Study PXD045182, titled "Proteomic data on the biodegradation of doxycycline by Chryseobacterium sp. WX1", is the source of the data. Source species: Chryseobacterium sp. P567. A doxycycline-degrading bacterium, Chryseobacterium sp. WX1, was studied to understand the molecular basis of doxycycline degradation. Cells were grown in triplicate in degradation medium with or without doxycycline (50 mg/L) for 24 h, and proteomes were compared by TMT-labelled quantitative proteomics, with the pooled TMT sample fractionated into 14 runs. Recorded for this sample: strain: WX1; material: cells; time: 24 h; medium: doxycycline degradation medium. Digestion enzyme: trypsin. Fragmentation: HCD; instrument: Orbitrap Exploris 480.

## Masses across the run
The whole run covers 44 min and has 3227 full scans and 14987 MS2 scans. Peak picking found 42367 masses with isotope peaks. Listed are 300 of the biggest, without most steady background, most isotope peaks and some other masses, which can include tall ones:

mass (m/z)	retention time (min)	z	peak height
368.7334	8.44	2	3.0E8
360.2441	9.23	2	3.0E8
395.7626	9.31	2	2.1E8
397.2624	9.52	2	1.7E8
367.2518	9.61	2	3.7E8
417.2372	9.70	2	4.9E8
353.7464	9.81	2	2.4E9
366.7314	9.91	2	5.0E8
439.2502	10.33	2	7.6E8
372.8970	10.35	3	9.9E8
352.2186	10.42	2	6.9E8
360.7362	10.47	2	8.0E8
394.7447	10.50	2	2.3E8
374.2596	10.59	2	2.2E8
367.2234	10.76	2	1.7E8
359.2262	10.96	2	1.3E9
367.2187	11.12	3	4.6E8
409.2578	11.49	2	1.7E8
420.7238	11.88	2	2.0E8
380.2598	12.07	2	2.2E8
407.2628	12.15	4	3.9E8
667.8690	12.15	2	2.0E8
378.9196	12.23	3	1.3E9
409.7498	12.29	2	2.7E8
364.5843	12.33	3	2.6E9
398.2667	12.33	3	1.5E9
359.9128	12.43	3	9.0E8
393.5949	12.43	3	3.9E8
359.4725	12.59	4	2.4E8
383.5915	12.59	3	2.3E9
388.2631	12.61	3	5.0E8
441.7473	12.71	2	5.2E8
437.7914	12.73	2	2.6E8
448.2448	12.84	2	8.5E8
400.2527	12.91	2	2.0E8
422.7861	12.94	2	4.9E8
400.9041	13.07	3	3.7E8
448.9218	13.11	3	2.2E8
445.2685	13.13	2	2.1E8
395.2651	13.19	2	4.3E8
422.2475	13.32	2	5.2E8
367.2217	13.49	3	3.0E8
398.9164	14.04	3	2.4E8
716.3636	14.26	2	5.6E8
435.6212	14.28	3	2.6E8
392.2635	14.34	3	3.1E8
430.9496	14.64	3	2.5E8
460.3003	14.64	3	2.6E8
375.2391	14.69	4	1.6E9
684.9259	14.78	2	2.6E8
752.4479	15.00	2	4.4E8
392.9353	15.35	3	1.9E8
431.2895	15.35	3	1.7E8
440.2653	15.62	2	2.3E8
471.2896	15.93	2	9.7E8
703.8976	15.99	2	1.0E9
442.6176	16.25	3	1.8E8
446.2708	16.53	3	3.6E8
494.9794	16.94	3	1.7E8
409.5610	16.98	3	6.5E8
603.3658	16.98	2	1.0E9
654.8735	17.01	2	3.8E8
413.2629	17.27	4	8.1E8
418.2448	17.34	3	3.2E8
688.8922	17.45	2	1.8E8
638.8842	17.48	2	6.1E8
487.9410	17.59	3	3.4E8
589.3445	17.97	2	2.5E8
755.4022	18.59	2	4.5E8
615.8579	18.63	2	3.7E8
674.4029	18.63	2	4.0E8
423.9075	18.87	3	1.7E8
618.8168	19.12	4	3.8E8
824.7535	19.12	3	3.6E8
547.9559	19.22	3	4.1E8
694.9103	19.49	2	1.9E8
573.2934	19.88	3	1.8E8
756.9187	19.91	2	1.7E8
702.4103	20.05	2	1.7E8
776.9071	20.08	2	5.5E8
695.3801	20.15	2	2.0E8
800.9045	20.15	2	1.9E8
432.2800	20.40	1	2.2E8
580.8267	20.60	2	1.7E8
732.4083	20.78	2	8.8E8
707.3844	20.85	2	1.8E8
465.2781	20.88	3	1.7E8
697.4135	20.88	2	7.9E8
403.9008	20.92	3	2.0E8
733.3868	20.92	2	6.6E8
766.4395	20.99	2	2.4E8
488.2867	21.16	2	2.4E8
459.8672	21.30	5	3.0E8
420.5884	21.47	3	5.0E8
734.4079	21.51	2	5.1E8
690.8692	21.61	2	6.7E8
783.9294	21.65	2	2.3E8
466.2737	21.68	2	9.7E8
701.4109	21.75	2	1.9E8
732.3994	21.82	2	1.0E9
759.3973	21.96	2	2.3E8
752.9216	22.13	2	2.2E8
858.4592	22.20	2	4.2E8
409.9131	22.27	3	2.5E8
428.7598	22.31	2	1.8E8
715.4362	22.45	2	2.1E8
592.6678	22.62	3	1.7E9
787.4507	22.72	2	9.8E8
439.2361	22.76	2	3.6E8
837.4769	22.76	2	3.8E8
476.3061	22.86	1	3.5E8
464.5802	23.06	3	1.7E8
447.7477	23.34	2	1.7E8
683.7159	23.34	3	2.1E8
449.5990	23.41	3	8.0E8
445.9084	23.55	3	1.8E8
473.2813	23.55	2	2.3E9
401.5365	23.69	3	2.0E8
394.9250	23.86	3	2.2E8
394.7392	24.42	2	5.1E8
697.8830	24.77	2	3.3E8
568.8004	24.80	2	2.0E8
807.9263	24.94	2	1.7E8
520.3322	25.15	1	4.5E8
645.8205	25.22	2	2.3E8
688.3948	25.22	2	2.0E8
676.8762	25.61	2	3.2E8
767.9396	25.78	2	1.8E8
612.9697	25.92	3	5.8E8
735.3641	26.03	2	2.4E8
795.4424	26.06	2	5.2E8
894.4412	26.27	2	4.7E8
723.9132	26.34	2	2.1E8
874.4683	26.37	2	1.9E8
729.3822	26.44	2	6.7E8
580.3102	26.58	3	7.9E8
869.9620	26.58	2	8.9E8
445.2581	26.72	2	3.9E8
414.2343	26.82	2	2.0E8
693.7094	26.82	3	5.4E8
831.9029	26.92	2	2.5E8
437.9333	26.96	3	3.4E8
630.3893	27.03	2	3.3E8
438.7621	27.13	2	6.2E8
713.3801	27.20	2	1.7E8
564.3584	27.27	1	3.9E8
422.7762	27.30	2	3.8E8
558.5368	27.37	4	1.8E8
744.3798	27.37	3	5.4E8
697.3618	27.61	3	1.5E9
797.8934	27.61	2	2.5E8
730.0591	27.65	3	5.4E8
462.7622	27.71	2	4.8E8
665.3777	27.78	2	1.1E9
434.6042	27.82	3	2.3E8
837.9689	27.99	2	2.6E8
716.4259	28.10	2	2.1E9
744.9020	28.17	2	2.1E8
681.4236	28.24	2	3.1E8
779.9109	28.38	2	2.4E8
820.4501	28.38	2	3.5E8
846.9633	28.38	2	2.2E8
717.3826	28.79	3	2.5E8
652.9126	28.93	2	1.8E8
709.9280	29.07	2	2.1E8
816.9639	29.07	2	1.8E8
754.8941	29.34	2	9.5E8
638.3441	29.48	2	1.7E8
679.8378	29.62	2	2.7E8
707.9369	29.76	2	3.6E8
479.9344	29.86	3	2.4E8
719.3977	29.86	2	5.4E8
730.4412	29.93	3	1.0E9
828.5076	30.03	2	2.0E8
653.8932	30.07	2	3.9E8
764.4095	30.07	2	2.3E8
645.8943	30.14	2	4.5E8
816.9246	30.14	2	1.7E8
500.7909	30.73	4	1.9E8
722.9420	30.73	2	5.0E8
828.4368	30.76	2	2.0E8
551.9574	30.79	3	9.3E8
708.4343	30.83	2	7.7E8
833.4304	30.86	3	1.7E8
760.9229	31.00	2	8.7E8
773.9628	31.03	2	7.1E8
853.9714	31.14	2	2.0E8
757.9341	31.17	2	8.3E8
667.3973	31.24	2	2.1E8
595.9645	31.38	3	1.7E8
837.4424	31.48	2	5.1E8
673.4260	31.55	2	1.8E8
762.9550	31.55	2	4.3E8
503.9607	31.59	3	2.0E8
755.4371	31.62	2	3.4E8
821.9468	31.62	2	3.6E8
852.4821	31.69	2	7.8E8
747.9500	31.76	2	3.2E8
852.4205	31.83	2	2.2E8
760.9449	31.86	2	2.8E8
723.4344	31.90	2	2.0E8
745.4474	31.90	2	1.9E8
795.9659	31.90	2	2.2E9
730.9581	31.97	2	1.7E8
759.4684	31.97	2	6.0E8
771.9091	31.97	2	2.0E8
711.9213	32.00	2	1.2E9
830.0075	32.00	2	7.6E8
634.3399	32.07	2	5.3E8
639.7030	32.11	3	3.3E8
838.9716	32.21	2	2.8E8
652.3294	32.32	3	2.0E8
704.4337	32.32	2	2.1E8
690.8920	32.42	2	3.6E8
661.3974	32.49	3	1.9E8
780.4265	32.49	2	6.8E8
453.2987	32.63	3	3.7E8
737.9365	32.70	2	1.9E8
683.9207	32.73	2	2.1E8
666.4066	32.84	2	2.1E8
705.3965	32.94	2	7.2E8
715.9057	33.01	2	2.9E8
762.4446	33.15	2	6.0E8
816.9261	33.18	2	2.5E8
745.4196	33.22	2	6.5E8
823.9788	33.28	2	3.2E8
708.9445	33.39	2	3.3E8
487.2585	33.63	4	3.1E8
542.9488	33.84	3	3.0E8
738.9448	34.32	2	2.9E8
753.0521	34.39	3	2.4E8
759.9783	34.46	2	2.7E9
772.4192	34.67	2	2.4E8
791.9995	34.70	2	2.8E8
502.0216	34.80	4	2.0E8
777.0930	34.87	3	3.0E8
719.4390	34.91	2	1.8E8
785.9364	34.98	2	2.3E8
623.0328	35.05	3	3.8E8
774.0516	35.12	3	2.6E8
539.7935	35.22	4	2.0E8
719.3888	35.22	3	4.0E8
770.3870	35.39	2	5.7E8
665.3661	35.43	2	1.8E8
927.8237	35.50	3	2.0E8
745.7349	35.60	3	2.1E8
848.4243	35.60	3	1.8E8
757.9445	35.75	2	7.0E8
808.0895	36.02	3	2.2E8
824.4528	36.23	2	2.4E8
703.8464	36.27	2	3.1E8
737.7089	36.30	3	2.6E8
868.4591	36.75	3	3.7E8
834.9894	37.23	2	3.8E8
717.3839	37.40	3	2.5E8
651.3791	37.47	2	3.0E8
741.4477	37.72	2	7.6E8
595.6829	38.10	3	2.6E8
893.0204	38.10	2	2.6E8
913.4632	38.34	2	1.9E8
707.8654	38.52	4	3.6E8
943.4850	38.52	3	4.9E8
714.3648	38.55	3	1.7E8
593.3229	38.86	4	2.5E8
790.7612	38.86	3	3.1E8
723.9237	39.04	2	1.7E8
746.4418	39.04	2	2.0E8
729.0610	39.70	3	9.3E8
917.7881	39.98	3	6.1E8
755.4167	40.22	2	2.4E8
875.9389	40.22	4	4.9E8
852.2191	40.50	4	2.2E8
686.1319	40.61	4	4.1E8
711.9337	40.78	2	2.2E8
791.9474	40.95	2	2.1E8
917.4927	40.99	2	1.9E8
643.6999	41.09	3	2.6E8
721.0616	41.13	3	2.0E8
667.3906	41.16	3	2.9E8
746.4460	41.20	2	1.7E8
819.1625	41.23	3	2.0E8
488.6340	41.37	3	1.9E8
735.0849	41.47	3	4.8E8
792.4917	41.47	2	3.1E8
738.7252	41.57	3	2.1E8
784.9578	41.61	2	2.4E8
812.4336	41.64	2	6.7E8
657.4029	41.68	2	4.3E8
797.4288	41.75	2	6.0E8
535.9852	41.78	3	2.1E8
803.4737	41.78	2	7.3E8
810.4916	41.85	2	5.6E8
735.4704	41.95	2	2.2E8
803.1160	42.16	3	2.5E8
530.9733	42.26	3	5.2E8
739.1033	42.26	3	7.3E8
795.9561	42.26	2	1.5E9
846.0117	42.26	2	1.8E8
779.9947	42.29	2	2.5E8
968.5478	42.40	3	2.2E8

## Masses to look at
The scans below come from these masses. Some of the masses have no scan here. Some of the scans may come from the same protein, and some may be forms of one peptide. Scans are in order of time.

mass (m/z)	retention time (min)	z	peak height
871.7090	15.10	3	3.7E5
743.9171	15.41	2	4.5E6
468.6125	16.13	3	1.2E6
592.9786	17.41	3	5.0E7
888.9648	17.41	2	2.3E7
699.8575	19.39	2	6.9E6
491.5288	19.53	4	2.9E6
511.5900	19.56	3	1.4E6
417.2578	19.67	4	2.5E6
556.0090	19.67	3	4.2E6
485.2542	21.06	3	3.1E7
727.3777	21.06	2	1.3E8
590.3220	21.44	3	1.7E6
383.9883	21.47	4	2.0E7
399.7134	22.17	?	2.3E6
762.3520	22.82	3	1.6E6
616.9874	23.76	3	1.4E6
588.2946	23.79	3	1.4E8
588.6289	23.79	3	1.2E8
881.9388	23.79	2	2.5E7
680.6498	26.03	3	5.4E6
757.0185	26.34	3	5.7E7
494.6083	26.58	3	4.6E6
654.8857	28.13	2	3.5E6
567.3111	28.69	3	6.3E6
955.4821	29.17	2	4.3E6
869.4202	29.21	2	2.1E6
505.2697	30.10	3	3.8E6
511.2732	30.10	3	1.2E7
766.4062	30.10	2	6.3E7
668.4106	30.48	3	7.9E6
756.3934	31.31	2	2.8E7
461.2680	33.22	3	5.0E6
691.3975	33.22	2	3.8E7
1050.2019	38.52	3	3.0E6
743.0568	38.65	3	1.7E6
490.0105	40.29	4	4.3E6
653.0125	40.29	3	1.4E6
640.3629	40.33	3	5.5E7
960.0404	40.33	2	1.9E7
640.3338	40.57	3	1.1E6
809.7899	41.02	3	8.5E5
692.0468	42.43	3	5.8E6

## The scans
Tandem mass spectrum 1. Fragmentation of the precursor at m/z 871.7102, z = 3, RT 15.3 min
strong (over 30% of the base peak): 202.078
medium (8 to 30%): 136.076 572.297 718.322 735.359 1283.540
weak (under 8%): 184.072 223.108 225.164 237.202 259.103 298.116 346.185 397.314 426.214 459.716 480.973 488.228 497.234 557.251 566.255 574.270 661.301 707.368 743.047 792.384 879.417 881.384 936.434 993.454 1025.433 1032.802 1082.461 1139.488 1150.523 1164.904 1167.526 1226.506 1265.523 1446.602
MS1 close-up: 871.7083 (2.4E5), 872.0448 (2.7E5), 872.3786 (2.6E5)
Peak identities: 136.08 is Imm-Y, 718.32 is y10, 1283.54 is y17, 572.30 is b6, 735.36 is b7, 574.27 is y8, 792.38 is b8, 993.45 is b11, 707.37 is a7, 881.38 is y11, 1139.49 is y15, 1167.53 is b13, 661.30 is y9, 1082.46 is y14, 879.42 is b9, 1025.43 is y13, 936.43 is b10, 1265.52 is y17-H2O, 259.10 is int. GSGG, 557.25 is y8-NH3, 1446.60 is y18, 1226.51 is y16, 346.19 is y4
Putative peptide: [TMT6plex]-GGGGGGYGSGGSSYGSGGGSYGSGGGGGGGR (0.99)

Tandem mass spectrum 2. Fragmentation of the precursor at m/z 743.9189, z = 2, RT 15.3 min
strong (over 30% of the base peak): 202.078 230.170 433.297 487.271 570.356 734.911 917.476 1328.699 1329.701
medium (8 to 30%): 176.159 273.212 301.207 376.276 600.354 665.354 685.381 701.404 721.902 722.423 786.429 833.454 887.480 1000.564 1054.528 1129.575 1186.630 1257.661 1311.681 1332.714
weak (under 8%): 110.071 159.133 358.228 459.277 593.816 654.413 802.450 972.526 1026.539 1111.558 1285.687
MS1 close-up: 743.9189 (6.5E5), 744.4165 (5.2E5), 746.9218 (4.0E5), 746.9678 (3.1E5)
Peak identities: 570.36 is y3, 917.48 is b7, 230.17 is whole tag, 487.27 is b3, 433.30 is y2, 734.91 is precursor-H2O++, 301.21 is b1, 600.35 is b4, 887.48 is y6, 1186.63 is y9, 786.43 is y5, 376.28 is y1, 273.21 is a1, 1000.56 is y7, 685.38 is y4, 701.40 is b5, 1054.53 is b8, 358.23 is b2, 802.45 is b6, 1026.54 is a8, 459.28 is a3, 110.07 is Imm-H, 1111.56 is b9, 593.82 is y9++
Putative peptide: [TMT6plex]-AGEITTDHGK[TMT6plex] (0.65) / [TMT6plex]-AGELTTDHGK[TMT6plex] (0.35)

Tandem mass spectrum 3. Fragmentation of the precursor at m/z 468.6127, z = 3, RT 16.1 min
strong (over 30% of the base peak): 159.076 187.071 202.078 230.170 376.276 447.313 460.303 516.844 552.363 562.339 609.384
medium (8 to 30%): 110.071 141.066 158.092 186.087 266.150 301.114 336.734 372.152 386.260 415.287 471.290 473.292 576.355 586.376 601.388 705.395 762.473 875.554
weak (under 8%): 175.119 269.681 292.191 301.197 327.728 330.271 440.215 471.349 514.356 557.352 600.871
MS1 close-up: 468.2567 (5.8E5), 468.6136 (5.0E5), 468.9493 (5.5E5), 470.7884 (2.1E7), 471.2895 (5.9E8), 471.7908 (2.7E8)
Peak identities: 460.30 is y4++, 516.84 is y5++, 447.31 is y2, 376.28 is y1, 230.17 is whole tag, 562.34 is y3, 159.08 is a2, 609.38 is y7++, 187.07 is b2, 552.36 is y6++, 301.11 is b3, 158.09 is int. NA-CO, 186.09 is int. NA, 473.29 is int. K[TMT6plex]D, 372.15 is b4, 586.38 is int. LK[TMT6plex]D, 600.87 is y7-NH3++, 471.35 is int. LK[TMT6plex]
Putative peptide: GENALK[TMT6plex]DAK[TMT6plex] (0.99)

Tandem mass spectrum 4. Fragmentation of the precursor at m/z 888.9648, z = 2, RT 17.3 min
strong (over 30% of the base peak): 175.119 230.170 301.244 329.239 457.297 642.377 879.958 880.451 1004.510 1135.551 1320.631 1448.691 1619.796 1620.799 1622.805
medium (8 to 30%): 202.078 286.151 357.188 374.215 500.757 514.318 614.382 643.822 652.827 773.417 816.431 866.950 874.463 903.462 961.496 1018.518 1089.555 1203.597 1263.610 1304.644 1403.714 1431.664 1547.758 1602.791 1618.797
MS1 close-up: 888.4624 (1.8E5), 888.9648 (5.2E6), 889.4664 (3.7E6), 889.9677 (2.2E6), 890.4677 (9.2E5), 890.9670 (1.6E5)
Peak identities: 230.17 is whole tag, 329.24 is b1, 1448.69 is y14, 880.45 is precursor-NH3++, 301.24 is a1, 1320.63 is y13, 457.30 is b2, 175.12 is y1, 642.38 is b4, 1004.51 is y10, 1135.55 is y11, 879.96 is precursor-H2O++, 773.42 is b5, 874.46 is b6, 903.46 is y9, 1089.56 is b9, 1431.66 is y14-NH3, 514.32 is b3, 374.22 is y3, 816.43 is y8, 1203.60 is b10, 1304.64 is b11, 1263.61 is y12, 357.19 is y3-NH3, 1403.71 is b12, 614.38 is a4, 961.50 is b7, 1018.52 is b8, 286.15 is y2-NH3
Putative peptide: [TMT6plex]-VQGQMTSGANTVAQR (0.99)

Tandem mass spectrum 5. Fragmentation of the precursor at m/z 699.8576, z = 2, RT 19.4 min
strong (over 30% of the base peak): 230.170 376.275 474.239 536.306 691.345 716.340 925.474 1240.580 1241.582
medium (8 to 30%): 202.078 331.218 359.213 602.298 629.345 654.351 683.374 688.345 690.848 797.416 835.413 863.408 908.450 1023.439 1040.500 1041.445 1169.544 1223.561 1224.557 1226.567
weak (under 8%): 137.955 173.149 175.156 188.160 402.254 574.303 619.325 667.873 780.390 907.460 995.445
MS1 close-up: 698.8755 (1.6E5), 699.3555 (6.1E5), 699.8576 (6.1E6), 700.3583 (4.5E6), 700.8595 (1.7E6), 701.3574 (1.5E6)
Peak identities: 230.17 is whole tag, 474.24 is b2, 691.35 is precursor-NH3++, 925.47 is y5, 716.34 is b4, 536.31 is y2, 376.28 is y1, 359.21 is b1, 1040.50 is y6, 797.42 is y4, 683.37 is y3, 863.41 is b5, 602.30 is b3, 835.41 is a5, 331.22 is a1, 908.45 is y5-NH3, 1023.44 is b6, 690.85 is precursor-H2O++, 688.35 is a4, 995.45 is a6, 574.30 is a3, 780.39 is y4-NH3
Putative peptide: [TMT6plex]-EDQNFC[Carbamidomethyl]K[TMT6plex] (0.99)

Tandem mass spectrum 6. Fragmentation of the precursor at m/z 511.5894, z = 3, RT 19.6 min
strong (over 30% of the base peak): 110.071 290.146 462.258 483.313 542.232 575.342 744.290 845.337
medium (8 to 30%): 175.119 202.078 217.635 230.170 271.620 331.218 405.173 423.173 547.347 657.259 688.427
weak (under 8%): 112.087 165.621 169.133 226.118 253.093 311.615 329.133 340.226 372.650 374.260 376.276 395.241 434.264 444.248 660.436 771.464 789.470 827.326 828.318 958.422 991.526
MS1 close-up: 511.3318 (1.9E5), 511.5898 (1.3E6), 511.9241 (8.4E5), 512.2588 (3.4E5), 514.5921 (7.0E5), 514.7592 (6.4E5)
Peak identities: 575.34 is b3, 462.26 is b2, 290.15 is y2, 845.34 is y7, 542.23 is y4, 110.07 is Imm-H, 744.29 is y6, 175.12 is y1, 688.43 is b4, 547.35 is a3, 331.22 is b1, 271.62 is y4++, 230.17 is whole tag, 657.26 is y5, 405.17 is y3, 423.17 is y7++, 434.26 is a2, 958.42 is y8, 372.65 is y6++, 253.09 is int. DH, 991.53 is b7, 329.13 is y5++, 660.44 is a4, 771.46 is b5-H2O, 444.25 is b2-H2O, 828.32 is y7-NH3, 789.47 is b5, 827.33 is y7-H2O, 112.09 is Imm-R-NH3
Putative peptide: [TMT6plex]-TMIITSDHDDR (0.99)

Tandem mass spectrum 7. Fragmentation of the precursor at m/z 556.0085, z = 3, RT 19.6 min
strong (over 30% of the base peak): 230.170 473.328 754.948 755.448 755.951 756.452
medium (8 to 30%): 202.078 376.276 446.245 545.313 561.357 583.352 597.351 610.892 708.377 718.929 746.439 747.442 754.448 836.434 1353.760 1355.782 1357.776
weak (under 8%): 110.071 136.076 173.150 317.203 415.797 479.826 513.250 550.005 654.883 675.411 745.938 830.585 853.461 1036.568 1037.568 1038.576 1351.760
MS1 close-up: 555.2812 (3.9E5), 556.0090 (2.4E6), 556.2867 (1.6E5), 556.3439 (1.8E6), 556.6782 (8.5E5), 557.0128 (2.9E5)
Peak identities: 230.17 is whole tag, 473.33 is y2, 597.35 is b6++, 446.25 is b2, 545.31 is b3, 376.28 is y1, 708.38 is b4, 561.36 is y5++, 836.43 is b5, 610.89 is y6++, 746.44 is int. YQK[TMT6plex]P, 317.20 is b1, 550.01 is precursor-H2O+++, 479.83 is y4++, 136.08 is Imm-Y, 675.41 is y7++, 415.80 is y3++, 830.59 is y3
Putative peptide: [TMT6plex]-SEVYQK[TMT6plex]PK[TMT6plex] (0.99)

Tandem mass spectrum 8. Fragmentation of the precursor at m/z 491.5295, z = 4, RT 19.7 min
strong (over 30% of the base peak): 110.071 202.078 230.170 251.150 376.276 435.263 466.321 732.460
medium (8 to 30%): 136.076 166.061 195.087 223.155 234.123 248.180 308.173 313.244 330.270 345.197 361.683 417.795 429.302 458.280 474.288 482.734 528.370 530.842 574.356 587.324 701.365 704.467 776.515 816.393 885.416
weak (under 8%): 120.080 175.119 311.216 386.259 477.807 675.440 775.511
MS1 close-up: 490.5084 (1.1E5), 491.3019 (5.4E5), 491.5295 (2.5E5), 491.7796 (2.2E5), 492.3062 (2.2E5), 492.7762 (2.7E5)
Peak identities: 230.17 is whole tag, 466.32 is y4++, 376.28 is y1, 458.28 is b2, 587.32 is b3, 417.80 is y3++, 816.39 is b5, 574.36 is y6++, 345.20 is b1, 530.84 is y5++, 701.37 is b4, 885.42 is b6-H2O, 311.22 is y4+++
Putative peptide: [TMT6plex]-DLENDSEPTK[TMT6plex]K[TMT6plex] (0.99)

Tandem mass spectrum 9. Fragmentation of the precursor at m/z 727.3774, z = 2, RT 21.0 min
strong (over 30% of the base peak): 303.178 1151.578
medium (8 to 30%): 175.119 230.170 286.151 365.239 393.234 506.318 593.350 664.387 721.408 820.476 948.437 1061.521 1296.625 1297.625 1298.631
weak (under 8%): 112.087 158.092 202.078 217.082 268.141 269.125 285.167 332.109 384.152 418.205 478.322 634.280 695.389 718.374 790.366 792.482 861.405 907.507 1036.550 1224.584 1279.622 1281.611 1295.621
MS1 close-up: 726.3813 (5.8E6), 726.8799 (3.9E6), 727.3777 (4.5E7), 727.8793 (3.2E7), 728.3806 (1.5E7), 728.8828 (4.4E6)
Peak identities: 303.18 is y2, 1151.58 is b9, 230.17 is whole tag, 393.23 is b1, 721.41 is b5, 506.32 is b2, 1061.52 is y10, 175.12 is y1, 820.48 is b6, 948.44 is y9, 593.35 is b3, 286.15 is y2-NH3, 365.24 is a1, 664.39 is b4, 907.51 is b7, 1036.55 is b8, 861.41 is y8, 285.17 is y2-H2O, 418.21 is y3, 718.37 is precursor-H2O++, 792.48 is a6, 790.37 is y7, 478.32 is a2, 634.28 is y5, 112.09 is Imm-R-NH3, 158.09 is y1-NH3, 217.08 is int. SE, 332.11 is int. SED
Putative peptide: [TMT6plex]-YLSAGVSEDQR (0.99)

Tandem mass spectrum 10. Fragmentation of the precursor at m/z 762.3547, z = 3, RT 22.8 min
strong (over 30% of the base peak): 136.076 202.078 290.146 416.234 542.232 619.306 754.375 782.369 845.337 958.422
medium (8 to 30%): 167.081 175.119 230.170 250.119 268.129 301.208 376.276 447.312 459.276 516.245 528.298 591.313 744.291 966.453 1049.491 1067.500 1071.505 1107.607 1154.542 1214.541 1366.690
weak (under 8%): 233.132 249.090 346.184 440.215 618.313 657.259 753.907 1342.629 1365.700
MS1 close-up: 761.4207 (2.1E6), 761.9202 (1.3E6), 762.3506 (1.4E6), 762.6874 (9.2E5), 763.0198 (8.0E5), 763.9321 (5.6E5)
Relative to scan 6, this peptide measures about 752.30 Da heavier. Shared peaks include that scan's y1, y2, y4, y5, y6, y7 and y8. Shifted by that mass: scan 6's b2 to 1214.54 (b9 here).
Peak identities: 782.37 is b5, 619.31 is b4, 845.34 is y7, 136.08 is Imm-Y, 958.42 is y8, 542.23 is y4, 754.38 is a5, 290.15 is y2, 230.17 is whole tag, 175.12 is y1, 1071.51 is y9, 744.29 is y6, 966.45 is b7, 591.31 is a4, 459.28 is b3, 1067.50 is b8, 1154.54 is y10-CH4SO, 1049.49 is b8-H2O, 1214.54 is b9, 301.21 is b1, 249.09 is int. TM[Oxidation], 657.26 is y5, 1342.63 is y12-CH4SO
Putative peptide: [TMT6plex]-AGTC[Carbamidomethyl]YPSTM[Oxidation]IITSDHDDR (0.90)

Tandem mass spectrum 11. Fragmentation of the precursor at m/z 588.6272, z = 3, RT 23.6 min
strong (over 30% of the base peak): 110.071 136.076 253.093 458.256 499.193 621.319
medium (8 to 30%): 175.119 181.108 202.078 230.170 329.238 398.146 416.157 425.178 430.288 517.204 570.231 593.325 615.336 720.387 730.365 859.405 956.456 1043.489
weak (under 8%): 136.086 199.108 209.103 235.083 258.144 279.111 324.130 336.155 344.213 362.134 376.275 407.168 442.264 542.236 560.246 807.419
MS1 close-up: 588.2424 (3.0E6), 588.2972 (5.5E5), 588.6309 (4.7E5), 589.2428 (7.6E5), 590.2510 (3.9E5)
Peak identities: 110.07 is Imm-H, 458.26 is b2, 136.08 is Imm-Y, 621.32 is b3, 956.46 is y8, 730.37 is y6, 615.34 is y5, 593.33 is a3, 720.39 is b4, 230.17 is whole tag, 1043.49 is y9, 859.41 is y7, 175.12 is y1, 807.42 is b5, 344.21 is b1
Putative peptide: [TMT6plex]-NNYVSPEDGFHVR with an M+1 precursor (0.99)

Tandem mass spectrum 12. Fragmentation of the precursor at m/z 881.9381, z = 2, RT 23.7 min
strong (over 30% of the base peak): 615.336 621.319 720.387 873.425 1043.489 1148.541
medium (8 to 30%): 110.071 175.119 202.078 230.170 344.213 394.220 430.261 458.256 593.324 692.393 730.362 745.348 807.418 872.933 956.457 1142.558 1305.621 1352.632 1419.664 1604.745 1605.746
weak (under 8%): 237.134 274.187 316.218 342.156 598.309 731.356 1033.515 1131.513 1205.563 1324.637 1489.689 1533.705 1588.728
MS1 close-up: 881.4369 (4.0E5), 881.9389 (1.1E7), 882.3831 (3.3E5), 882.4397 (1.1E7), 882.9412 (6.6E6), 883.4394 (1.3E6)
Peak identities: 615.34 is y5, 873.43 is precursor-NH3++, 621.32 is b3, 720.39 is b4, 1148.54 is b8, 1043.49 is y9, 110.07 is Imm-H, 807.42 is b5, 230.17 is whole tag, 175.12 is y1, 458.26 is b2, 593.32 is a3, 956.46 is y8, 344.21 is b1, 1142.56 is y10, 1352.63 is b10, 730.36 is y6, 1305.62 is y11, 872.93 is precursor-H2O++, 1419.66 is y12, 745.35 is b11++, 430.26 is a2, 692.39 is a4, 394.22 is y3-NH3, 316.22 is a1, 1205.56 is b9, 598.31 is y5-NH3, 1324.64 is a10, 342.16 is int. GFH, 1033.52 is b7, 274.19 is y2, 1131.51 is b8-NH3, 237.13 is int. HV, 1489.69 is b11
Putative peptide: [TMT6plex]-NNYVSPEDGFHVR (0.99)

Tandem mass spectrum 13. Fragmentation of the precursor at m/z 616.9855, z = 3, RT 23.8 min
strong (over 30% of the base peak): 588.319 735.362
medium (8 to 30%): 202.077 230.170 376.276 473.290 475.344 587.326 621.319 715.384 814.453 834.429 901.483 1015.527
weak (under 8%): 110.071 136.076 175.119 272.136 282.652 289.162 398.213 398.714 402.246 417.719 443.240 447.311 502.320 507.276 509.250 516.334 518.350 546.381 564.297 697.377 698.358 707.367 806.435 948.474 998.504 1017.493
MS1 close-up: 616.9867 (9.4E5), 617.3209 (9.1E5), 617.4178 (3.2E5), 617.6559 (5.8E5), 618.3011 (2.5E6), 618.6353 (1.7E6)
Peak identities: 735.36 is b5, 715.38 is y6, 230.17 is whole tag, 587.33 is y5, 621.32 is b4, 834.43 is b6, 1015.53 is y9, 901.48 is y8, 814.45 is y7, 698.36 is y6-NH3, 175.12 is y1, 707.37 is a5, 1017.49 is b8-H2O, 564.30 is b3, 948.47 is b7, 507.28 is b2, 402.25 is y3, 289.16 is y2, 998.50 is y9-NH3, 806.44 is a6, 136.08 is Imm-Y, 272.14 is y2-NH3
Putative peptide: [TMT6plex]-YNGGNVNSVQNALNR (0.99)

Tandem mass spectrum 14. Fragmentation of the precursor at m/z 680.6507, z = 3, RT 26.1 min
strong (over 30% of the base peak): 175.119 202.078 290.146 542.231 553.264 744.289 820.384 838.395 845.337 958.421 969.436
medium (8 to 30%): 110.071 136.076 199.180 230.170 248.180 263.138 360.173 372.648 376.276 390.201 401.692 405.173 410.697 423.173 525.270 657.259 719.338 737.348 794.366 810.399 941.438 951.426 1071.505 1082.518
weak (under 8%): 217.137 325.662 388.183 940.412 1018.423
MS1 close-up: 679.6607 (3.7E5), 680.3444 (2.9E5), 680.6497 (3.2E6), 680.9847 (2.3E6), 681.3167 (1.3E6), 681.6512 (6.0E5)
Relative to scan 6, the neutral mass is about 507.18 Da heavier. The peaks in common include that scan's y3, y4, y5, y6, y6++, y7, y7++ and y8. Moved by the same mass: that scan's b1 to 838.40 (b5 here), b2 to 969.44 (b6 here), b3 to 1082.52 (b7 here).
Peak identities: 838.40 is b5, 845.34 is y7, 969.44 is b6, 553.26 is b2, 542.23 is y4, 175.12 is y1, 958.42 is y8, 290.15 is y2, 820.38 is b5-H2O, 744.29 is y6, 390.20 is b1, 1082.52 is b7, 719.34 is b4-H2O, 230.17 is whole tag, 110.07 is Imm-H, 737.35 is b4, 1071.51 is y9, 941.44 is a6, 810.40 is a5, 423.17 is y7++, 951.43 is b6-H2O, 657.26 is y5, 136.08 is Imm-Y, 372.65 is y6++, 525.27 is a2, 405.17 is y3, 940.41 is y8-H2O
Putative peptide: [TMT6plex]-C[Carbamidomethyl]YPSTMIITSDHDDR (0.99)

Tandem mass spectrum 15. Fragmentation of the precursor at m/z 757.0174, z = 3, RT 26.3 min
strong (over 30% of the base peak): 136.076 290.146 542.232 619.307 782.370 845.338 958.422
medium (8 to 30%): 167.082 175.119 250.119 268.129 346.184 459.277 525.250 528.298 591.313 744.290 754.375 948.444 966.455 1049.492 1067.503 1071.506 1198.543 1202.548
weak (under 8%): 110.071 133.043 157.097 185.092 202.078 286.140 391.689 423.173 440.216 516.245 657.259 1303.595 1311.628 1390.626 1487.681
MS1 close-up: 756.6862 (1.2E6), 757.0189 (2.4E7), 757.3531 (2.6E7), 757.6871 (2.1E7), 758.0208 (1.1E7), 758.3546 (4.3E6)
Compared with scan 10, this peptide measures about 16.01 Da lighter. Shared peaks include that scan's y1, y2, y4, y5, y6, y7, y8 and y9. Moved by the same mass: that scan's b9 to 1198.54.
Peak identities: 782.37 is b5, 136.08 is Imm-Y, 619.31 is b4, 958.42 is y8, 845.34 is y7, 542.23 is y4, 290.15 is y2, 754.38 is a5, 175.12 is y1, 1071.51 is y9, 1067.50 is b8, 268.13 is int. PST-H2O, 744.29 is y6, 1198.54 is b9, 1049.49 is b8-H2O, 459.28 is b3, 591.31 is a4, 1202.55 is y10, 167.08 is int. PS-H2O, 966.46 is b7, 948.44 is b7-H2O, 423.17 is y7++, 657.26 is y5, 133.04 is Imm-C(cam), 1303.60 is y11, 286.14 is int. PST, 1390.63 is y12, 110.07 is Imm-H, 157.10 is int. PS-CO, 1487.68 is y13, 185.09 is int. PS, 1311.63 is b10
Putative peptide: [TMT6plex]-AGTC[Carbamidomethyl]YPSTMIITSDHDDR (0.99)

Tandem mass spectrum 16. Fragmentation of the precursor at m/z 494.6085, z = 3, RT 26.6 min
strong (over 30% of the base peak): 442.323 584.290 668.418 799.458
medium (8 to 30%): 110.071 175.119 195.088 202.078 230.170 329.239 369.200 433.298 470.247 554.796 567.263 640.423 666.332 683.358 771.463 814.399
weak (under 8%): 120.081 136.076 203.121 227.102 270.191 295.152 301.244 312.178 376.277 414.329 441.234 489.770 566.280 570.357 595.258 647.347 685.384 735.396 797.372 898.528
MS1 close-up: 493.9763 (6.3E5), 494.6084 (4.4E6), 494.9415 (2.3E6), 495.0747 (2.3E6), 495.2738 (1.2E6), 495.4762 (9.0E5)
Peak identities: 668.42 is b4, 442.32 is b2, 584.29 is y5, 799.46 is b5, 110.07 is Imm-H, 683.36 is y6, 329.24 is b1, 470.25 is y4, 175.12 is y1, 567.26 is y5-NH3, 230.17 is whole tag, 369.20 is y3, 640.42 is a4, 814.40 is y7, 771.46 is a5, 195.09 is int. GH, 666.33 is y6-NH3, 566.28 is y5-H2O, 301.24 is a1, 227.10 is int. PE, 898.53 is b6, 312.18 is y2, 414.33 is a2, 797.37 is y7-NH3, 295.15 is y2-NH3
Putative peptide: [TMT6plex]-VLPEMVNTGHR (0.99)

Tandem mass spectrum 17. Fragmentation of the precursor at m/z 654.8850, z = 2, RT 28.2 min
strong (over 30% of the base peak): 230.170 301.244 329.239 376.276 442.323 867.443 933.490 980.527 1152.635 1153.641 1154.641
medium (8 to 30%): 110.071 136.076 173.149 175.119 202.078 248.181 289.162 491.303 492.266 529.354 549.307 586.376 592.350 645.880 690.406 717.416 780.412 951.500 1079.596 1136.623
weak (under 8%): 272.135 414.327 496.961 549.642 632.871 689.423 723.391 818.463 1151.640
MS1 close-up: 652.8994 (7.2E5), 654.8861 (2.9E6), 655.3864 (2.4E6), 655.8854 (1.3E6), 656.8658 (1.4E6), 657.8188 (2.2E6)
Peak identities: 230.17 is whole tag, 376.28 is y1, 329.24 is b1, 980.53 is y7, 867.44 is y6, 933.49 is b7, 301.24 is a1, 442.32 is b2, 780.41 is y5, 529.35 is b3, 592.35 is y3, 491.30 is y2, 645.88 is precursor-H2O++, 717.42 is b5, 586.38 is b4, 818.46 is b6, 723.39 is y4, 414.33 is a2, 689.42 is a5
Putative peptide: [TMT6plex]-VLSGMTDK[TMT6plex] (0.99)

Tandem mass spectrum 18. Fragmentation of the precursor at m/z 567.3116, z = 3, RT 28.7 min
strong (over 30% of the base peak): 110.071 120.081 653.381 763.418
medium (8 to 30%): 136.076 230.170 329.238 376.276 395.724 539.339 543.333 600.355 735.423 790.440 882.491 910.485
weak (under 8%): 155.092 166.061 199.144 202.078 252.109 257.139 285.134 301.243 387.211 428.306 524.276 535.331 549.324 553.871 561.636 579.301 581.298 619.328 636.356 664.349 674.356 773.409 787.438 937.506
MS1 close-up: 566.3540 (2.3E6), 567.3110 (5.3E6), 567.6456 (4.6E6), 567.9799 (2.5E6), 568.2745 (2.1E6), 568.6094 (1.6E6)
Peak identities: 110.07 is Imm-H, 653.38 is y3, 763.42 is b5, 120.08 is Imm-F, 539.34 is y2, 910.49 is b6, 600.36 is b4, 230.17 is whole tag, 735.42 is a5, 376.28 is y1, 136.08 is Imm-Y, 543.33 is b3, 395.72 is y4++, 790.44 is y4, 882.49 is a6, 329.24 is b1, 636.36 is y3-NH3, 252.11 is int. HN, 428.31 is b2, 301.24 is a1, 581.30 is b8++, 387.21 is y4-NH3++, 285.13 is int. FH, 773.41 is y4-NH3, 524.28 is b7++, 561.64 is precursor-NH3+++, 579.30 is y7++, 257.14 is int. FH-CO, 937.51 is y5
Putative peptide: [TMT6plex]-VVDGYFHNYK[TMT6plex] (0.99)

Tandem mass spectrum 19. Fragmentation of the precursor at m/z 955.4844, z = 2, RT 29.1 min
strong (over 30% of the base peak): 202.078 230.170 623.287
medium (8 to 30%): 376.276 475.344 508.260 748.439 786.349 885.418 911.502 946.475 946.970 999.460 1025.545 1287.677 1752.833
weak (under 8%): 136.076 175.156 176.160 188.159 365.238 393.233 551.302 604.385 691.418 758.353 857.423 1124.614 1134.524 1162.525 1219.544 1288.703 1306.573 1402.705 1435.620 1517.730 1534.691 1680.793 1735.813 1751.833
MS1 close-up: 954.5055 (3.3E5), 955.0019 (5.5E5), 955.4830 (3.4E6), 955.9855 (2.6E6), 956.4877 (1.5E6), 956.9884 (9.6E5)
Peak identities: 623.29 is b3, 230.17 is whole tag, 376.28 is y1, 786.35 is b4, 1025.55 is y7, 508.26 is b2, 748.44 is y5, 999.46 is b6, 885.42 is b5, 1287.68 is y9, 475.34 is y2, 946.97 is precursor-NH3++, 911.50 is y6, 946.48 is precursor-H2O++, 1435.62 is b10, 393.23 is b1, 1162.53 is b7, 1124.61 is y8, 1402.71 is y10, 691.42 is y4, 1534.69 is b11, 857.42 is a5, 365.24 is a1, 1517.73 is y11, 604.39 is y3, 1219.54 is b8, 758.35 is a4, 1306.57 is b9, 1134.52 is a7, 136.08 is Imm-Y
Putative peptide: [TMT6plex]-YDDYVNYGSEVK[TMT6plex] (0.99)

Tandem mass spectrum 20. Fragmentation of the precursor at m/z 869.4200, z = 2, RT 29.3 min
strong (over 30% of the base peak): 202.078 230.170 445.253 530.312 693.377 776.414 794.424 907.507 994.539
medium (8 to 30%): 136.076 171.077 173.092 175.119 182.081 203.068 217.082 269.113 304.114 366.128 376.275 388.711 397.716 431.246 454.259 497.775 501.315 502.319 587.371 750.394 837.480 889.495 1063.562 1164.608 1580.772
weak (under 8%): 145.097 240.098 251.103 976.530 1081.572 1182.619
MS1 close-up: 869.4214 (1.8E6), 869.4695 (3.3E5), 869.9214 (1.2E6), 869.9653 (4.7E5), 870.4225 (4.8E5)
Peak identities: 794.42 is b5, 693.38 is b4, 530.31 is b3, 907.51 is b6, 776.41 is b5-H2O, 230.17 is whole tag, 994.54 is b7, 269.11 is y2, 136.08 is Imm-Y, 182.08 is y1, 889.50 is b6-H2O, 1063.56 is b8-H2O, 431.25 is b2, 502.32 is a3, 173.09 is int. TA, 1164.61 is b9-H2O, 217.08 is int. TD, 203.07 is int. DS, 366.13 is y3-H2O, 304.11 is int. TDS, 1081.57 is b8, 145.10 is int. TA-CO, 976.53 is b7-H2O, 251.10 is y2-H2O, 1182.62 is b9
Putative peptide: [TMT6plex]-SNVYTISSTATDSY (0.99)

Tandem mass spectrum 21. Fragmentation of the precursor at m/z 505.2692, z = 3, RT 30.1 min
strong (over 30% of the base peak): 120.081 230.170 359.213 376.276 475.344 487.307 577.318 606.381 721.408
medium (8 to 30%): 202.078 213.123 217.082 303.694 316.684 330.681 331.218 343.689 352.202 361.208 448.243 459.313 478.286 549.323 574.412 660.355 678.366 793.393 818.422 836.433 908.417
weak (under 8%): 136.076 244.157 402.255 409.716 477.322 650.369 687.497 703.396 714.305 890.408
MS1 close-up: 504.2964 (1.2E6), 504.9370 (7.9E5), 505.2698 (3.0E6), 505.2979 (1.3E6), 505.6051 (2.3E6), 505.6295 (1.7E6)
Peak identities: 120.08 is Imm-F, 577.32 is b3, 376.28 is y1, 606.38 is y3, 230.17 is whole tag, 359.21 is b1, 721.41 is y4, 793.39 is b5, 836.43 is y5, 660.36 is b4-H2O, 549.32 is a3, 678.37 is b4, 478.29 is a2, 459.31 is y2, 361.21 is y4++, 908.42 is b6, 303.69 is y3++, 352.20 is y4-H2O++, 217.08 is int. TD, 818.42 is y5-H2O, 331.22 is a1, 703.40 is y4-H2O, 650.37 is a4, 409.72 is y5-H2O++, 890.41 is b6-H2O
Putative peptide: [TMT6plex]-EFATDDFT[Dehydrated]K[TMT6plex] (0.85) / anything else (0.15)

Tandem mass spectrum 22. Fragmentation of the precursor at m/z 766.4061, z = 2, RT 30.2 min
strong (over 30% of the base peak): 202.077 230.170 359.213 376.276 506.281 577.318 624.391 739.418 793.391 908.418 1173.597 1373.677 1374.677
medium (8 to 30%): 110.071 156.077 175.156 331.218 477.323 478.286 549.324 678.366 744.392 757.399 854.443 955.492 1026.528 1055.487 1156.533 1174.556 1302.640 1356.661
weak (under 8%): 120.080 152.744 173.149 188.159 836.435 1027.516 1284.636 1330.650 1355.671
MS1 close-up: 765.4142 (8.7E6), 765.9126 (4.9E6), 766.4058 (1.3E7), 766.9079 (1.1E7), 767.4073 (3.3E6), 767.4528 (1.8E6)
Against scan 21, the neutral mass is about 18.01 Da heavier. Shared peaks include that scan's b1, b3, b4, b5, b6 and y1. Shifted by that mass: that scan's y2 to 477.32, y3 to 624.39, y4 to 739.42, y5 to 854.44.
Peak identities: 230.17 is whole tag, 908.42 is b6, 359.21 is b1, 624.39 is y3, 376.28 is y1, 793.39 is b5, 739.42 is y4, 506.28 is b2, 1173.60 is y8, 577.32 is b3, 331.22 is a1, 757.40 is precursor-H2O++, 955.49 is y6, 477.32 is y2, 1026.53 is y7, 1055.49 is b7, 854.44 is y5, 1156.53 is b8, 678.37 is b4, 478.29 is a2, 549.32 is a3, 120.08 is Imm-F, 836.44 is y5-H2O
Putative peptide: [TMT6plex]-EFATDDFTK[TMT6plex] (0.99)

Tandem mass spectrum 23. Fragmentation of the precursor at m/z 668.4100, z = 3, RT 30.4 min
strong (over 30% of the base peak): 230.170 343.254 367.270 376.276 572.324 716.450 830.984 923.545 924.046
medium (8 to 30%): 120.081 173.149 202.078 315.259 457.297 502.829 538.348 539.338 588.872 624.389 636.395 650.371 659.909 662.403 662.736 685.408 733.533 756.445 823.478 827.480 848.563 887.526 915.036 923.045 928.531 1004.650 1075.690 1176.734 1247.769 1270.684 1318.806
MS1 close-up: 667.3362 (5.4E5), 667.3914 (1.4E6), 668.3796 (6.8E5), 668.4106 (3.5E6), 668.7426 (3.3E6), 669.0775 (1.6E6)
Peak identities: 230.17 is whole tag, 572.32 is b3, 367.27 is y2++, 376.28 is y1, 716.45 is y10++, 830.98 is y12++, 343.25 is b1, 756.45 is b5, 685.41 is b4, 1270.68 is b11, 1004.65 is y5, 659.91 is y9++, 662.74 is precursor-NH3+++, 315.26 is a1, 827.48 is b6, 502.83 is y5++, 624.39 is y8++, 733.53 is y2, 538.35 is y6++, 1075.69 is y6, 662.40 is precursor-H2O+++, 1318.81 is y9, 848.56 is y3, 1176.73 is y7, 588.87 is y7++, 1247.77 is y8, 928.53 is b7, 457.30 is b2
Putative peptide: [TMT6plex]-INDIAATAGVDK[TMT6plex]K[TMT6plex] (0.99)

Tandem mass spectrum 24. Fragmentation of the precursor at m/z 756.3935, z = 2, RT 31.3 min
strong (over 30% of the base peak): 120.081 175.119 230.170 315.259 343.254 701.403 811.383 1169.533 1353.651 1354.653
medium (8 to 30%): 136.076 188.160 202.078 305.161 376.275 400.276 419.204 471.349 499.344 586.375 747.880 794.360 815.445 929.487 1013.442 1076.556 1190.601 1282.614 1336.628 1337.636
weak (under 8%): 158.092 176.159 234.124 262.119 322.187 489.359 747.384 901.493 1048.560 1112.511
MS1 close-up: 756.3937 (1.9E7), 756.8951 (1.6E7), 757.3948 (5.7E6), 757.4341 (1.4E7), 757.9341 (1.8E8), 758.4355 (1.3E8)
Peak identities: 230.17 is whole tag, 811.38 is y6, 1169.53 is y10, 701.40 is b5, 120.08 is Imm-F, 315.26 is a1, 175.12 is y1, 343.25 is b1, 929.49 is b7, 400.28 is b2, 499.34 is b3, 1013.44 is y8, 815.45 is b6, 747.88 is precursor-NH3++, 471.35 is a3, 1076.56 is b8, 305.16 is y2-NH3, 1190.60 is b9, 586.38 is b4, 419.20 is y3-NH3, 794.36 is y6-NH3, 322.19 is y2, 747.38 is precursor-H2O++, 158.09 is y1-NH3, 262.12 is int. NF, 1048.56 is a8, 1112.51 is y9, 901.49 is a7, 234.12 is int. NF-CO
Putative peptide: [TMT6plex]-IGVSDNNFNFR (0.99)

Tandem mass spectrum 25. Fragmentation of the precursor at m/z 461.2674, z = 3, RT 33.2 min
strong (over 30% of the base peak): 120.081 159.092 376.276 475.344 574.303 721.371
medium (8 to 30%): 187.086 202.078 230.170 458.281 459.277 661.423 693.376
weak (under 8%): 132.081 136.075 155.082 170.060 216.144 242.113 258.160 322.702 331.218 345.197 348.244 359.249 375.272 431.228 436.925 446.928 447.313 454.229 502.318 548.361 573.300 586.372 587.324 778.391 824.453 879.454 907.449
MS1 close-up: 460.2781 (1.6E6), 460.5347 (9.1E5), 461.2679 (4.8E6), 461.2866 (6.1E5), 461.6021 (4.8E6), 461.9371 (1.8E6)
Peak identities: 574.30 is b3, 159.09 is Imm-W, 376.28 is y1, 475.34 is y2, 120.08 is Imm-F, 721.37 is b4, 661.42 is y3, 230.17 is whole tag, 459.28 is b2, 693.38 is a4, 331.22 is b1, 907.45 is b5, 879.45 is a5, 322.70 is y3-NH3++, 359.25 is y1-NH3
Putative peptide: [TMT6plex]-TQDFWVK[TMT6plex] (0.99)

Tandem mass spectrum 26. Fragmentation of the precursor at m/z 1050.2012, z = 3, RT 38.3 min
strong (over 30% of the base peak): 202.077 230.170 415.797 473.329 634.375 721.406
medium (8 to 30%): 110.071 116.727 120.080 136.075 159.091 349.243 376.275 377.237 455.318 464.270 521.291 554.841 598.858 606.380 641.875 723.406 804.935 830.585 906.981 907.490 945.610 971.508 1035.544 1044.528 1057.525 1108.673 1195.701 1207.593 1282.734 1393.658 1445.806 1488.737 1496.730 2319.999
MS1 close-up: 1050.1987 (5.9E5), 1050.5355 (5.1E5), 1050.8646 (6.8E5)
Peak identities: 230.17 is whole tag, 415.80 is y3++, 473.33 is y2, 634.38 is b4, 721.41 is b5, 120.08 is Imm-F, 376.28 is y1, 136.08 is Imm-Y, 830.59 is y3, 907.49 is b6, 521.29 is b3, 1035.54 is b7, 1207.59 is b9, 1282.73 is y7, 159.09 is Imm-W, 377.24 is b1, 723.41 is y8++, 971.51 is y12++, 641.88 is y7++, 1445.81 is y8, 945.61 is y4, 455.32 is y2-H2O, 804.94 is y9++, 1044.53 is precursor-NH3+++, 349.24 is a1, 1108.67 is y5, 1393.66 is b11, 606.38 is a4, 906.98 is y11++, 1195.70 is y6, 554.84 is y5++, 464.27 is b2, 1057.53 is y14++
Putative peptide: [TMT6plex]-FSGISWQGDEGFYYSSYDK[TMT6plex]PK[TMT6plex] (0.99)

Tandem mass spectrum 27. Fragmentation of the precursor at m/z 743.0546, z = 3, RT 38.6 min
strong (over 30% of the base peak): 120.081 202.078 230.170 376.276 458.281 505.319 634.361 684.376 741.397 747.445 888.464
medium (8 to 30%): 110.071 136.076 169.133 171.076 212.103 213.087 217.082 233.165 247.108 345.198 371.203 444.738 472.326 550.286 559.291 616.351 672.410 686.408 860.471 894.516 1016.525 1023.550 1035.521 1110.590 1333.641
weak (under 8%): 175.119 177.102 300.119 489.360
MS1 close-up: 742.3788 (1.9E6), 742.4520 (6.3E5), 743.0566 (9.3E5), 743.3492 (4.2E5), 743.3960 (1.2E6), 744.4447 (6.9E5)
Peak identities: 120.08 is Imm-F, 741.40 is b5, 376.28 is y1, 634.36 is y3, 888.46 is b6, 505.32 is y2, 230.17 is whole tag, 747.45 is y4, 458.28 is b2, 684.38 is b4, 1016.53 is b7, 894.52 is y5, 860.47 is a6, 616.35 is y3-H2O, 345.20 is b1, 1333.64 is b10, 217.08 is int. SE, 1110.59 is y7, 1023.55 is y6
Putative peptide: [TMT6plex]-DLPEGFQTSEFLQ[Deamidated]EK[TMT6plex] (0.99)

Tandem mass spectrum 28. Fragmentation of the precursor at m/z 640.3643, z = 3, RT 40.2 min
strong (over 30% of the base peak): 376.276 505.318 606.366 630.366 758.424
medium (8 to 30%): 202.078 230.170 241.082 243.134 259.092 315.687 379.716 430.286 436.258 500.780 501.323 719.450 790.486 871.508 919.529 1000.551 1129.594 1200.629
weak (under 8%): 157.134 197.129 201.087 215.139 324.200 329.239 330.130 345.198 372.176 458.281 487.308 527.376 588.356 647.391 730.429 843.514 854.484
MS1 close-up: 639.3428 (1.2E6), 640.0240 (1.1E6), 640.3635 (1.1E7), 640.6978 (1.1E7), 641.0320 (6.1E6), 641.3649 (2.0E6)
Peak identities: 758.42 is b5, 606.37 is y3, 376.28 is y1, 630.37 is b4, 505.32 is y2, 871.51 is b6, 719.45 is y4, 501.32 is b3, 230.17 is whole tag, 259.09 is int. EE, 1000.55 is b7, 243.13 is int. LE, 790.49 is y5, 1129.59 is b8, 241.08 is int. EE-H2O, 430.29 is b2, 1200.63 is b9, 919.53 is y6, 730.43 is a5, 329.24 is b1, 215.14 is int. IT, 201.09 is int. AE, 372.18 is int. LEE, 487.31 is y2-H2O, 588.36 is y3-H2O, 197.13 is int. IT-H2O, 854.48 is b6-NH3, 330.13 is int. EEA, 843.51 is a6
Putative peptide: [TMT6plex]-VTAEQLEEAITEK[TMT6plex] (0.99)

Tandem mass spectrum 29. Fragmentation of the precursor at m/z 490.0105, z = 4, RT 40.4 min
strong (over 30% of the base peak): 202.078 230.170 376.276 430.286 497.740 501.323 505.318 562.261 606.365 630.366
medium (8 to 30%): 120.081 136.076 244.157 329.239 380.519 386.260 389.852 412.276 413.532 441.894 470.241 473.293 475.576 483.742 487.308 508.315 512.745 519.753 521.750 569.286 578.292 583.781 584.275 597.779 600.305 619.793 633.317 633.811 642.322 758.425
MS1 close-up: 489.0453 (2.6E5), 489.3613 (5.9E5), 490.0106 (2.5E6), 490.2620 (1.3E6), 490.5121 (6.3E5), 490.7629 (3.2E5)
Against scan 28, this peptide measures about 37.94 Da heavier. Shared peaks include that scan's b1, b2, b3, b4, b5, y1, y2 and y3.
Peak identities: 376.28 is y1, 505.32 is y2, 606.37 is y3, 501.32 is b3, 230.17 is whole tag, 430.29 is b2, 630.37 is b4, 329.24 is b1, 487.31 is y2-H2O, 412.28 is b2-H2O, 758.43 is b5, 600.31 is y8++, 244.16 is y2-H2O++
Putative peptide: [TMT6plex]-VTAEQLEEAITEK[TMT6plex] and a calcium ion in place of two protons (+37.947 Da), position not fixed by the fragments (0.90)

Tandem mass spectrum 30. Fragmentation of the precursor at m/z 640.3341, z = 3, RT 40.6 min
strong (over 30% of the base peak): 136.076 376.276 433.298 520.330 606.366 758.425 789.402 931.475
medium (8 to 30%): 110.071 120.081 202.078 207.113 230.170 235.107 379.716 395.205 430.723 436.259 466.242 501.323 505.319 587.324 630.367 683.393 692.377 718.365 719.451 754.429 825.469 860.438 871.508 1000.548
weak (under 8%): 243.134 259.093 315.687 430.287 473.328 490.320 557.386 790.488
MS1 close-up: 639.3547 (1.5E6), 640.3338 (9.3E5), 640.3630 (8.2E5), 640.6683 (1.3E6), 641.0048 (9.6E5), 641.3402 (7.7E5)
Peak identities: no ion series assigned
Putative peptide: unidentified
Seems to contain ions of: [TMT6plex]-VTAEQLEEAITEK[TMT6plex] (3+), giving 376.28 is y1, 430.29 is b2, 501.32 is b3, 505.32 is y2, 606.37 is y3, 630.37 is b4, 719.45 is y4, 758.43 is b5, 790.49 is y5, 871.51 is b6, 1000.55 is b7

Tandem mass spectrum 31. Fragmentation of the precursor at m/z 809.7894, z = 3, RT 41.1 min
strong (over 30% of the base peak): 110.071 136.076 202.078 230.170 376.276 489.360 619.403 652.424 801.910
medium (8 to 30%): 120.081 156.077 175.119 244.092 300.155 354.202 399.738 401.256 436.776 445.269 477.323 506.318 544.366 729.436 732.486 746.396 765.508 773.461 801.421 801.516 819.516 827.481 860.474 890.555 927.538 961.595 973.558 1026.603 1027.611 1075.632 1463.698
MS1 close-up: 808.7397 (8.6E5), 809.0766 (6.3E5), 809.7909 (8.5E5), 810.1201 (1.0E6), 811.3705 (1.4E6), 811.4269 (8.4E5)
Peak identities: 376.28 is y1, 136.08 is Imm-Y, 489.36 is y2, 230.17 is whole tag, 652.42 is y3, 619.40 is b3, 732.49 is b4, 765.51 is y4, 819.52 is b5, 961.60 is b7, 506.32 is b2, 890.56 is b6, 1075.63 is b8, 244.09 is int. NE
Putative peptide: [TMT6plex]-YLIISAANATN[Deamidated]GNELYIK[TMT6plex] (0.80) / [TMT6plex]-YLIISAANATNGN[Deamidated]ELYIK[TMT6plex] (0.10)

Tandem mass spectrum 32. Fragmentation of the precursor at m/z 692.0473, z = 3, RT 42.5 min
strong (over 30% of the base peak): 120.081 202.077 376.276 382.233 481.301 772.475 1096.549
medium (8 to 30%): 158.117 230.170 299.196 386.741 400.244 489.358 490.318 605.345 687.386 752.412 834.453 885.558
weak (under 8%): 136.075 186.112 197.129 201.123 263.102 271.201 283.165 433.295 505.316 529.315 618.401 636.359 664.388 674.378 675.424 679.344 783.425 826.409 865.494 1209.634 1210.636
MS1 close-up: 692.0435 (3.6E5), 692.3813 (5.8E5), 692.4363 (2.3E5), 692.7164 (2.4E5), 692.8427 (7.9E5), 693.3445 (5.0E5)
Peak identities: 120.08 is Imm-F, 376.28 is y1, 1096.55 is b8, 490.32 is y3, 230.17 is whole tag, 687.39 is b5, 605.35 is y4, 752.41 is y5, 834.45 is b6, 433.30 is y2, 1210.64 is b9 isotope, 865.49 is y6, 1209.63 is b9
Putative peptide: [TMT6plex]-IGSAEFFDILFDGGK[TMT6plex] (0.99)

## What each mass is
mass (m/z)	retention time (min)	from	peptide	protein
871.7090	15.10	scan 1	[TMT6plex]-GGGGGGYGSGGSSYGSGGGSYGSGGGGGGGR	KRT1 of Homo sapiens (or a close relative), a contaminant
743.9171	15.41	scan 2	[TMT6plex]-AGEITTDHGK[TMT6plex] (I or L uncertain)	tgt
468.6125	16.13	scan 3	GENALK[TMT6plex]DAK[TMT6plex]	KRT1 of Homo sapiens (or a close relative), a contaminant
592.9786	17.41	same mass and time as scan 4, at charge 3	[TMT6plex]-VQGQMTSGANTVAQR	Aminotransferase (A0A411DT94)
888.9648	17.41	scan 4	[TMT6plex]-VQGQMTSGANTVAQR	Aminotransferase (A0A411DT94)
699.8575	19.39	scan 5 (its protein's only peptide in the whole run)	[TMT6plex]-EDQNFC[Carbamidomethyl]K[TMT6plex]	Magnesium chelatase (A0AAD0YPE6) (rests on one peptide)
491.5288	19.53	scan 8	[TMT6plex]-DLENDSEPTK[TMT6plex]K[TMT6plex]	prolyl oligopeptidase (A0A411DP54)
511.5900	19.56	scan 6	[TMT6plex]-TMIITSDHDDR	prolyl oligopeptidase (A0A411DP54)
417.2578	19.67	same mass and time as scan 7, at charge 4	[TMT6plex]-SEVYQK[TMT6plex]PK[TMT6plex]	a variant or close relative of prolyl oligopeptidase (A0A411DP54)
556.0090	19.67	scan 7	[TMT6plex]-SEVYQK[TMT6plex]PK[TMT6plex]	a variant or close relative of prolyl oligopeptidase (A0A411DP54)
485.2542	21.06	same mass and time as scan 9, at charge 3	[TMT6plex]-YLSAGVSEDQR	prolyl oligopeptidase (A0A411DP54)
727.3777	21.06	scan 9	[TMT6plex]-YLSAGVSEDQR	prolyl oligopeptidase (A0A411DP54)
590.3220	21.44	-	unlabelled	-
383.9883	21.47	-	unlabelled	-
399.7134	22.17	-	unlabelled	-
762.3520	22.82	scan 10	[TMT6plex]-AGTC[Carbamidomethyl]YPSTM[Oxidation]IITSDHDDR	prolyl oligopeptidase (A0A411DP54)
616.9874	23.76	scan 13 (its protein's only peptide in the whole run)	[TMT6plex]-YNGGNVNSVQNALNR	hisH (rests on one peptide)
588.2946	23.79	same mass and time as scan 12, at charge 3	[TMT6plex]-NNYVSPEDGFHVR	accD
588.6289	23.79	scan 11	[TMT6plex]-NNYVSPEDGFHVR with an M+1 precursor	accD
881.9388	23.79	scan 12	[TMT6plex]-NNYVSPEDGFHVR	accD
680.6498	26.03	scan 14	[TMT6plex]-C[Carbamidomethyl]YPSTMIITSDHDDR	prolyl oligopeptidase (A0A411DP54)
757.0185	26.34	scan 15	[TMT6plex]-AGTC[Carbamidomethyl]YPSTMIITSDHDDR	prolyl oligopeptidase (A0A411DP54)
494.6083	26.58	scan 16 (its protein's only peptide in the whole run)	[TMT6plex]-VLPEMVNTGHR	Cupin (A0A411DLV4) (rests on one peptide)
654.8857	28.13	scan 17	[TMT6plex]-VLSGMTDK[TMT6plex]	prolyl oligopeptidase (A0A411DP54)
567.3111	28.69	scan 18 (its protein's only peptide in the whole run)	[TMT6plex]-VVDGYFHNYK[TMT6plex]	Luciferase (A0A0N1KRL6) (rests on one peptide)
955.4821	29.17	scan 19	[TMT6plex]-YDDYVNYGSEVK[TMT6plex]	ychF
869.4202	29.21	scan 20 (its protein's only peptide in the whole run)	[TMT6plex]-SNVYTISSTATDSY	Uncharacterized protein (A0A411DJB3) (rests on one peptide)
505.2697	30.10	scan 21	[TMT6plex]-EFATDDFT[Dehydrated]K[TMT6plex]	ychF
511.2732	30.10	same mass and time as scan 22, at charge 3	[TMT6plex]-EFATDDFTK[TMT6plex]	ychF
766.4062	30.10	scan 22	[TMT6plex]-EFATDDFTK[TMT6plex]	ychF
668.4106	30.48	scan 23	[TMT6plex]-INDIAATAGVDK[TMT6plex]K[TMT6plex]	TetR/AcrR family transcriptional regulator (A0A411DHK0)
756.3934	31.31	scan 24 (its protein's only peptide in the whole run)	[TMT6plex]-IGVSDNNFNFR	Polyketide cyclase (A0A411DKY1) (rests on one peptide)
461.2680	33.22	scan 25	[TMT6plex]-TQDFWVK[TMT6plex]	TetR/AcrR family transcriptional regulator (A0A411DHK0)
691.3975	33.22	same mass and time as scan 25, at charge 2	[TMT6plex]-TQDFWVK[TMT6plex]	TetR/AcrR family transcriptional regulator (A0A411DHK0)
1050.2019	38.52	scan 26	[TMT6plex]-FSGISWQGDEGFYYSSYDK[TMT6plex]PK[TMT6plex]	a variant or close relative of prolyl oligopeptidase (A0A411DP54)
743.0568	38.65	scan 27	[TMT6plex]-DLPEGFQTSEFLQ[Deamidated]EK[TMT6plex]	accD
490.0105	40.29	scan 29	[TMT6plex]-VTAEQLEEAITEK[TMT6plex] with a calcium ion in place of two protons (+37.947 Da) (unlocalised)	Aminotransferase (A0A411DT94)
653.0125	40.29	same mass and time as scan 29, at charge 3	[TMT6plex]-VTAEQLEEAITEK[TMT6plex] plus a calcium ion in place of two protons (+37.947 Da), site not determined	Aminotransferase (A0A411DT94)
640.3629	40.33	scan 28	[TMT6plex]-VTAEQLEEAITEK[TMT6plex]	Aminotransferase (A0A411DT94)
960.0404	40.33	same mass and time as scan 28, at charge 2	[TMT6plex]-VTAEQLEEAITEK[TMT6plex]	Aminotransferase (A0A411DT94)
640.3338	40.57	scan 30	unlabelled	-
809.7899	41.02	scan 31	[TMT6plex]-YLIISAANATN[Deamidated]GNELYIK[TMT6plex] (uncertain)	prolyl oligopeptidase (A0A411DP54)
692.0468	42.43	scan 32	[TMT6plex]-IGSAEFFDILFDGGK[TMT6plex]	accD

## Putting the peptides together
- Scans 1 and 3: 2 peptides of Keratin, type II cytoskeletal 1 (KRT1, P04264, Homo sapiens), a common contaminant. These scans cover residues 433-441 and 519-549 of its 644 residues.
- Scans 4, 28 and 29: 2 peptides of Aminotransferase (EU348_21320, A0A411DT94, Chryseobacterium indologenes). These scans cover residues 152-164 and 262-276 of its 397 residues.
- Scans 6, 7, 8, 9, 10, 14, 15, 17, 26 and 31: 9 peptides of prolyl oligopeptidase (EU348_13480, A0A411DP54, Chryseobacterium indologenes) or of its close relatives.
- Scans 11, 12, 27 and 32: 3 peptides of Acetyl-coenzyme A carboxylase carboxyl transferase subunit beta (accD, A0AAD1DWL6, Chryseobacterium indologenes). These scans cover residues 45-72 and 243-257 of its 284 residues.
- Scans 19, 21 and 22: 2 peptides of Ribosome-binding ATPase YchF (ychF, A0AAJ1R3S1, Chryseobacterium gambrini). These scans cover residues 178-186 and 324-335 of its 363 residues.
- Scans 23 and 25: 2 peptides of TetR/AcrR family transcriptional regulator (EU348_01020, A0A411DHK0, Chryseobacterium indologenes). These scans cover residues 38-50 and 69-75 of its 212 residues.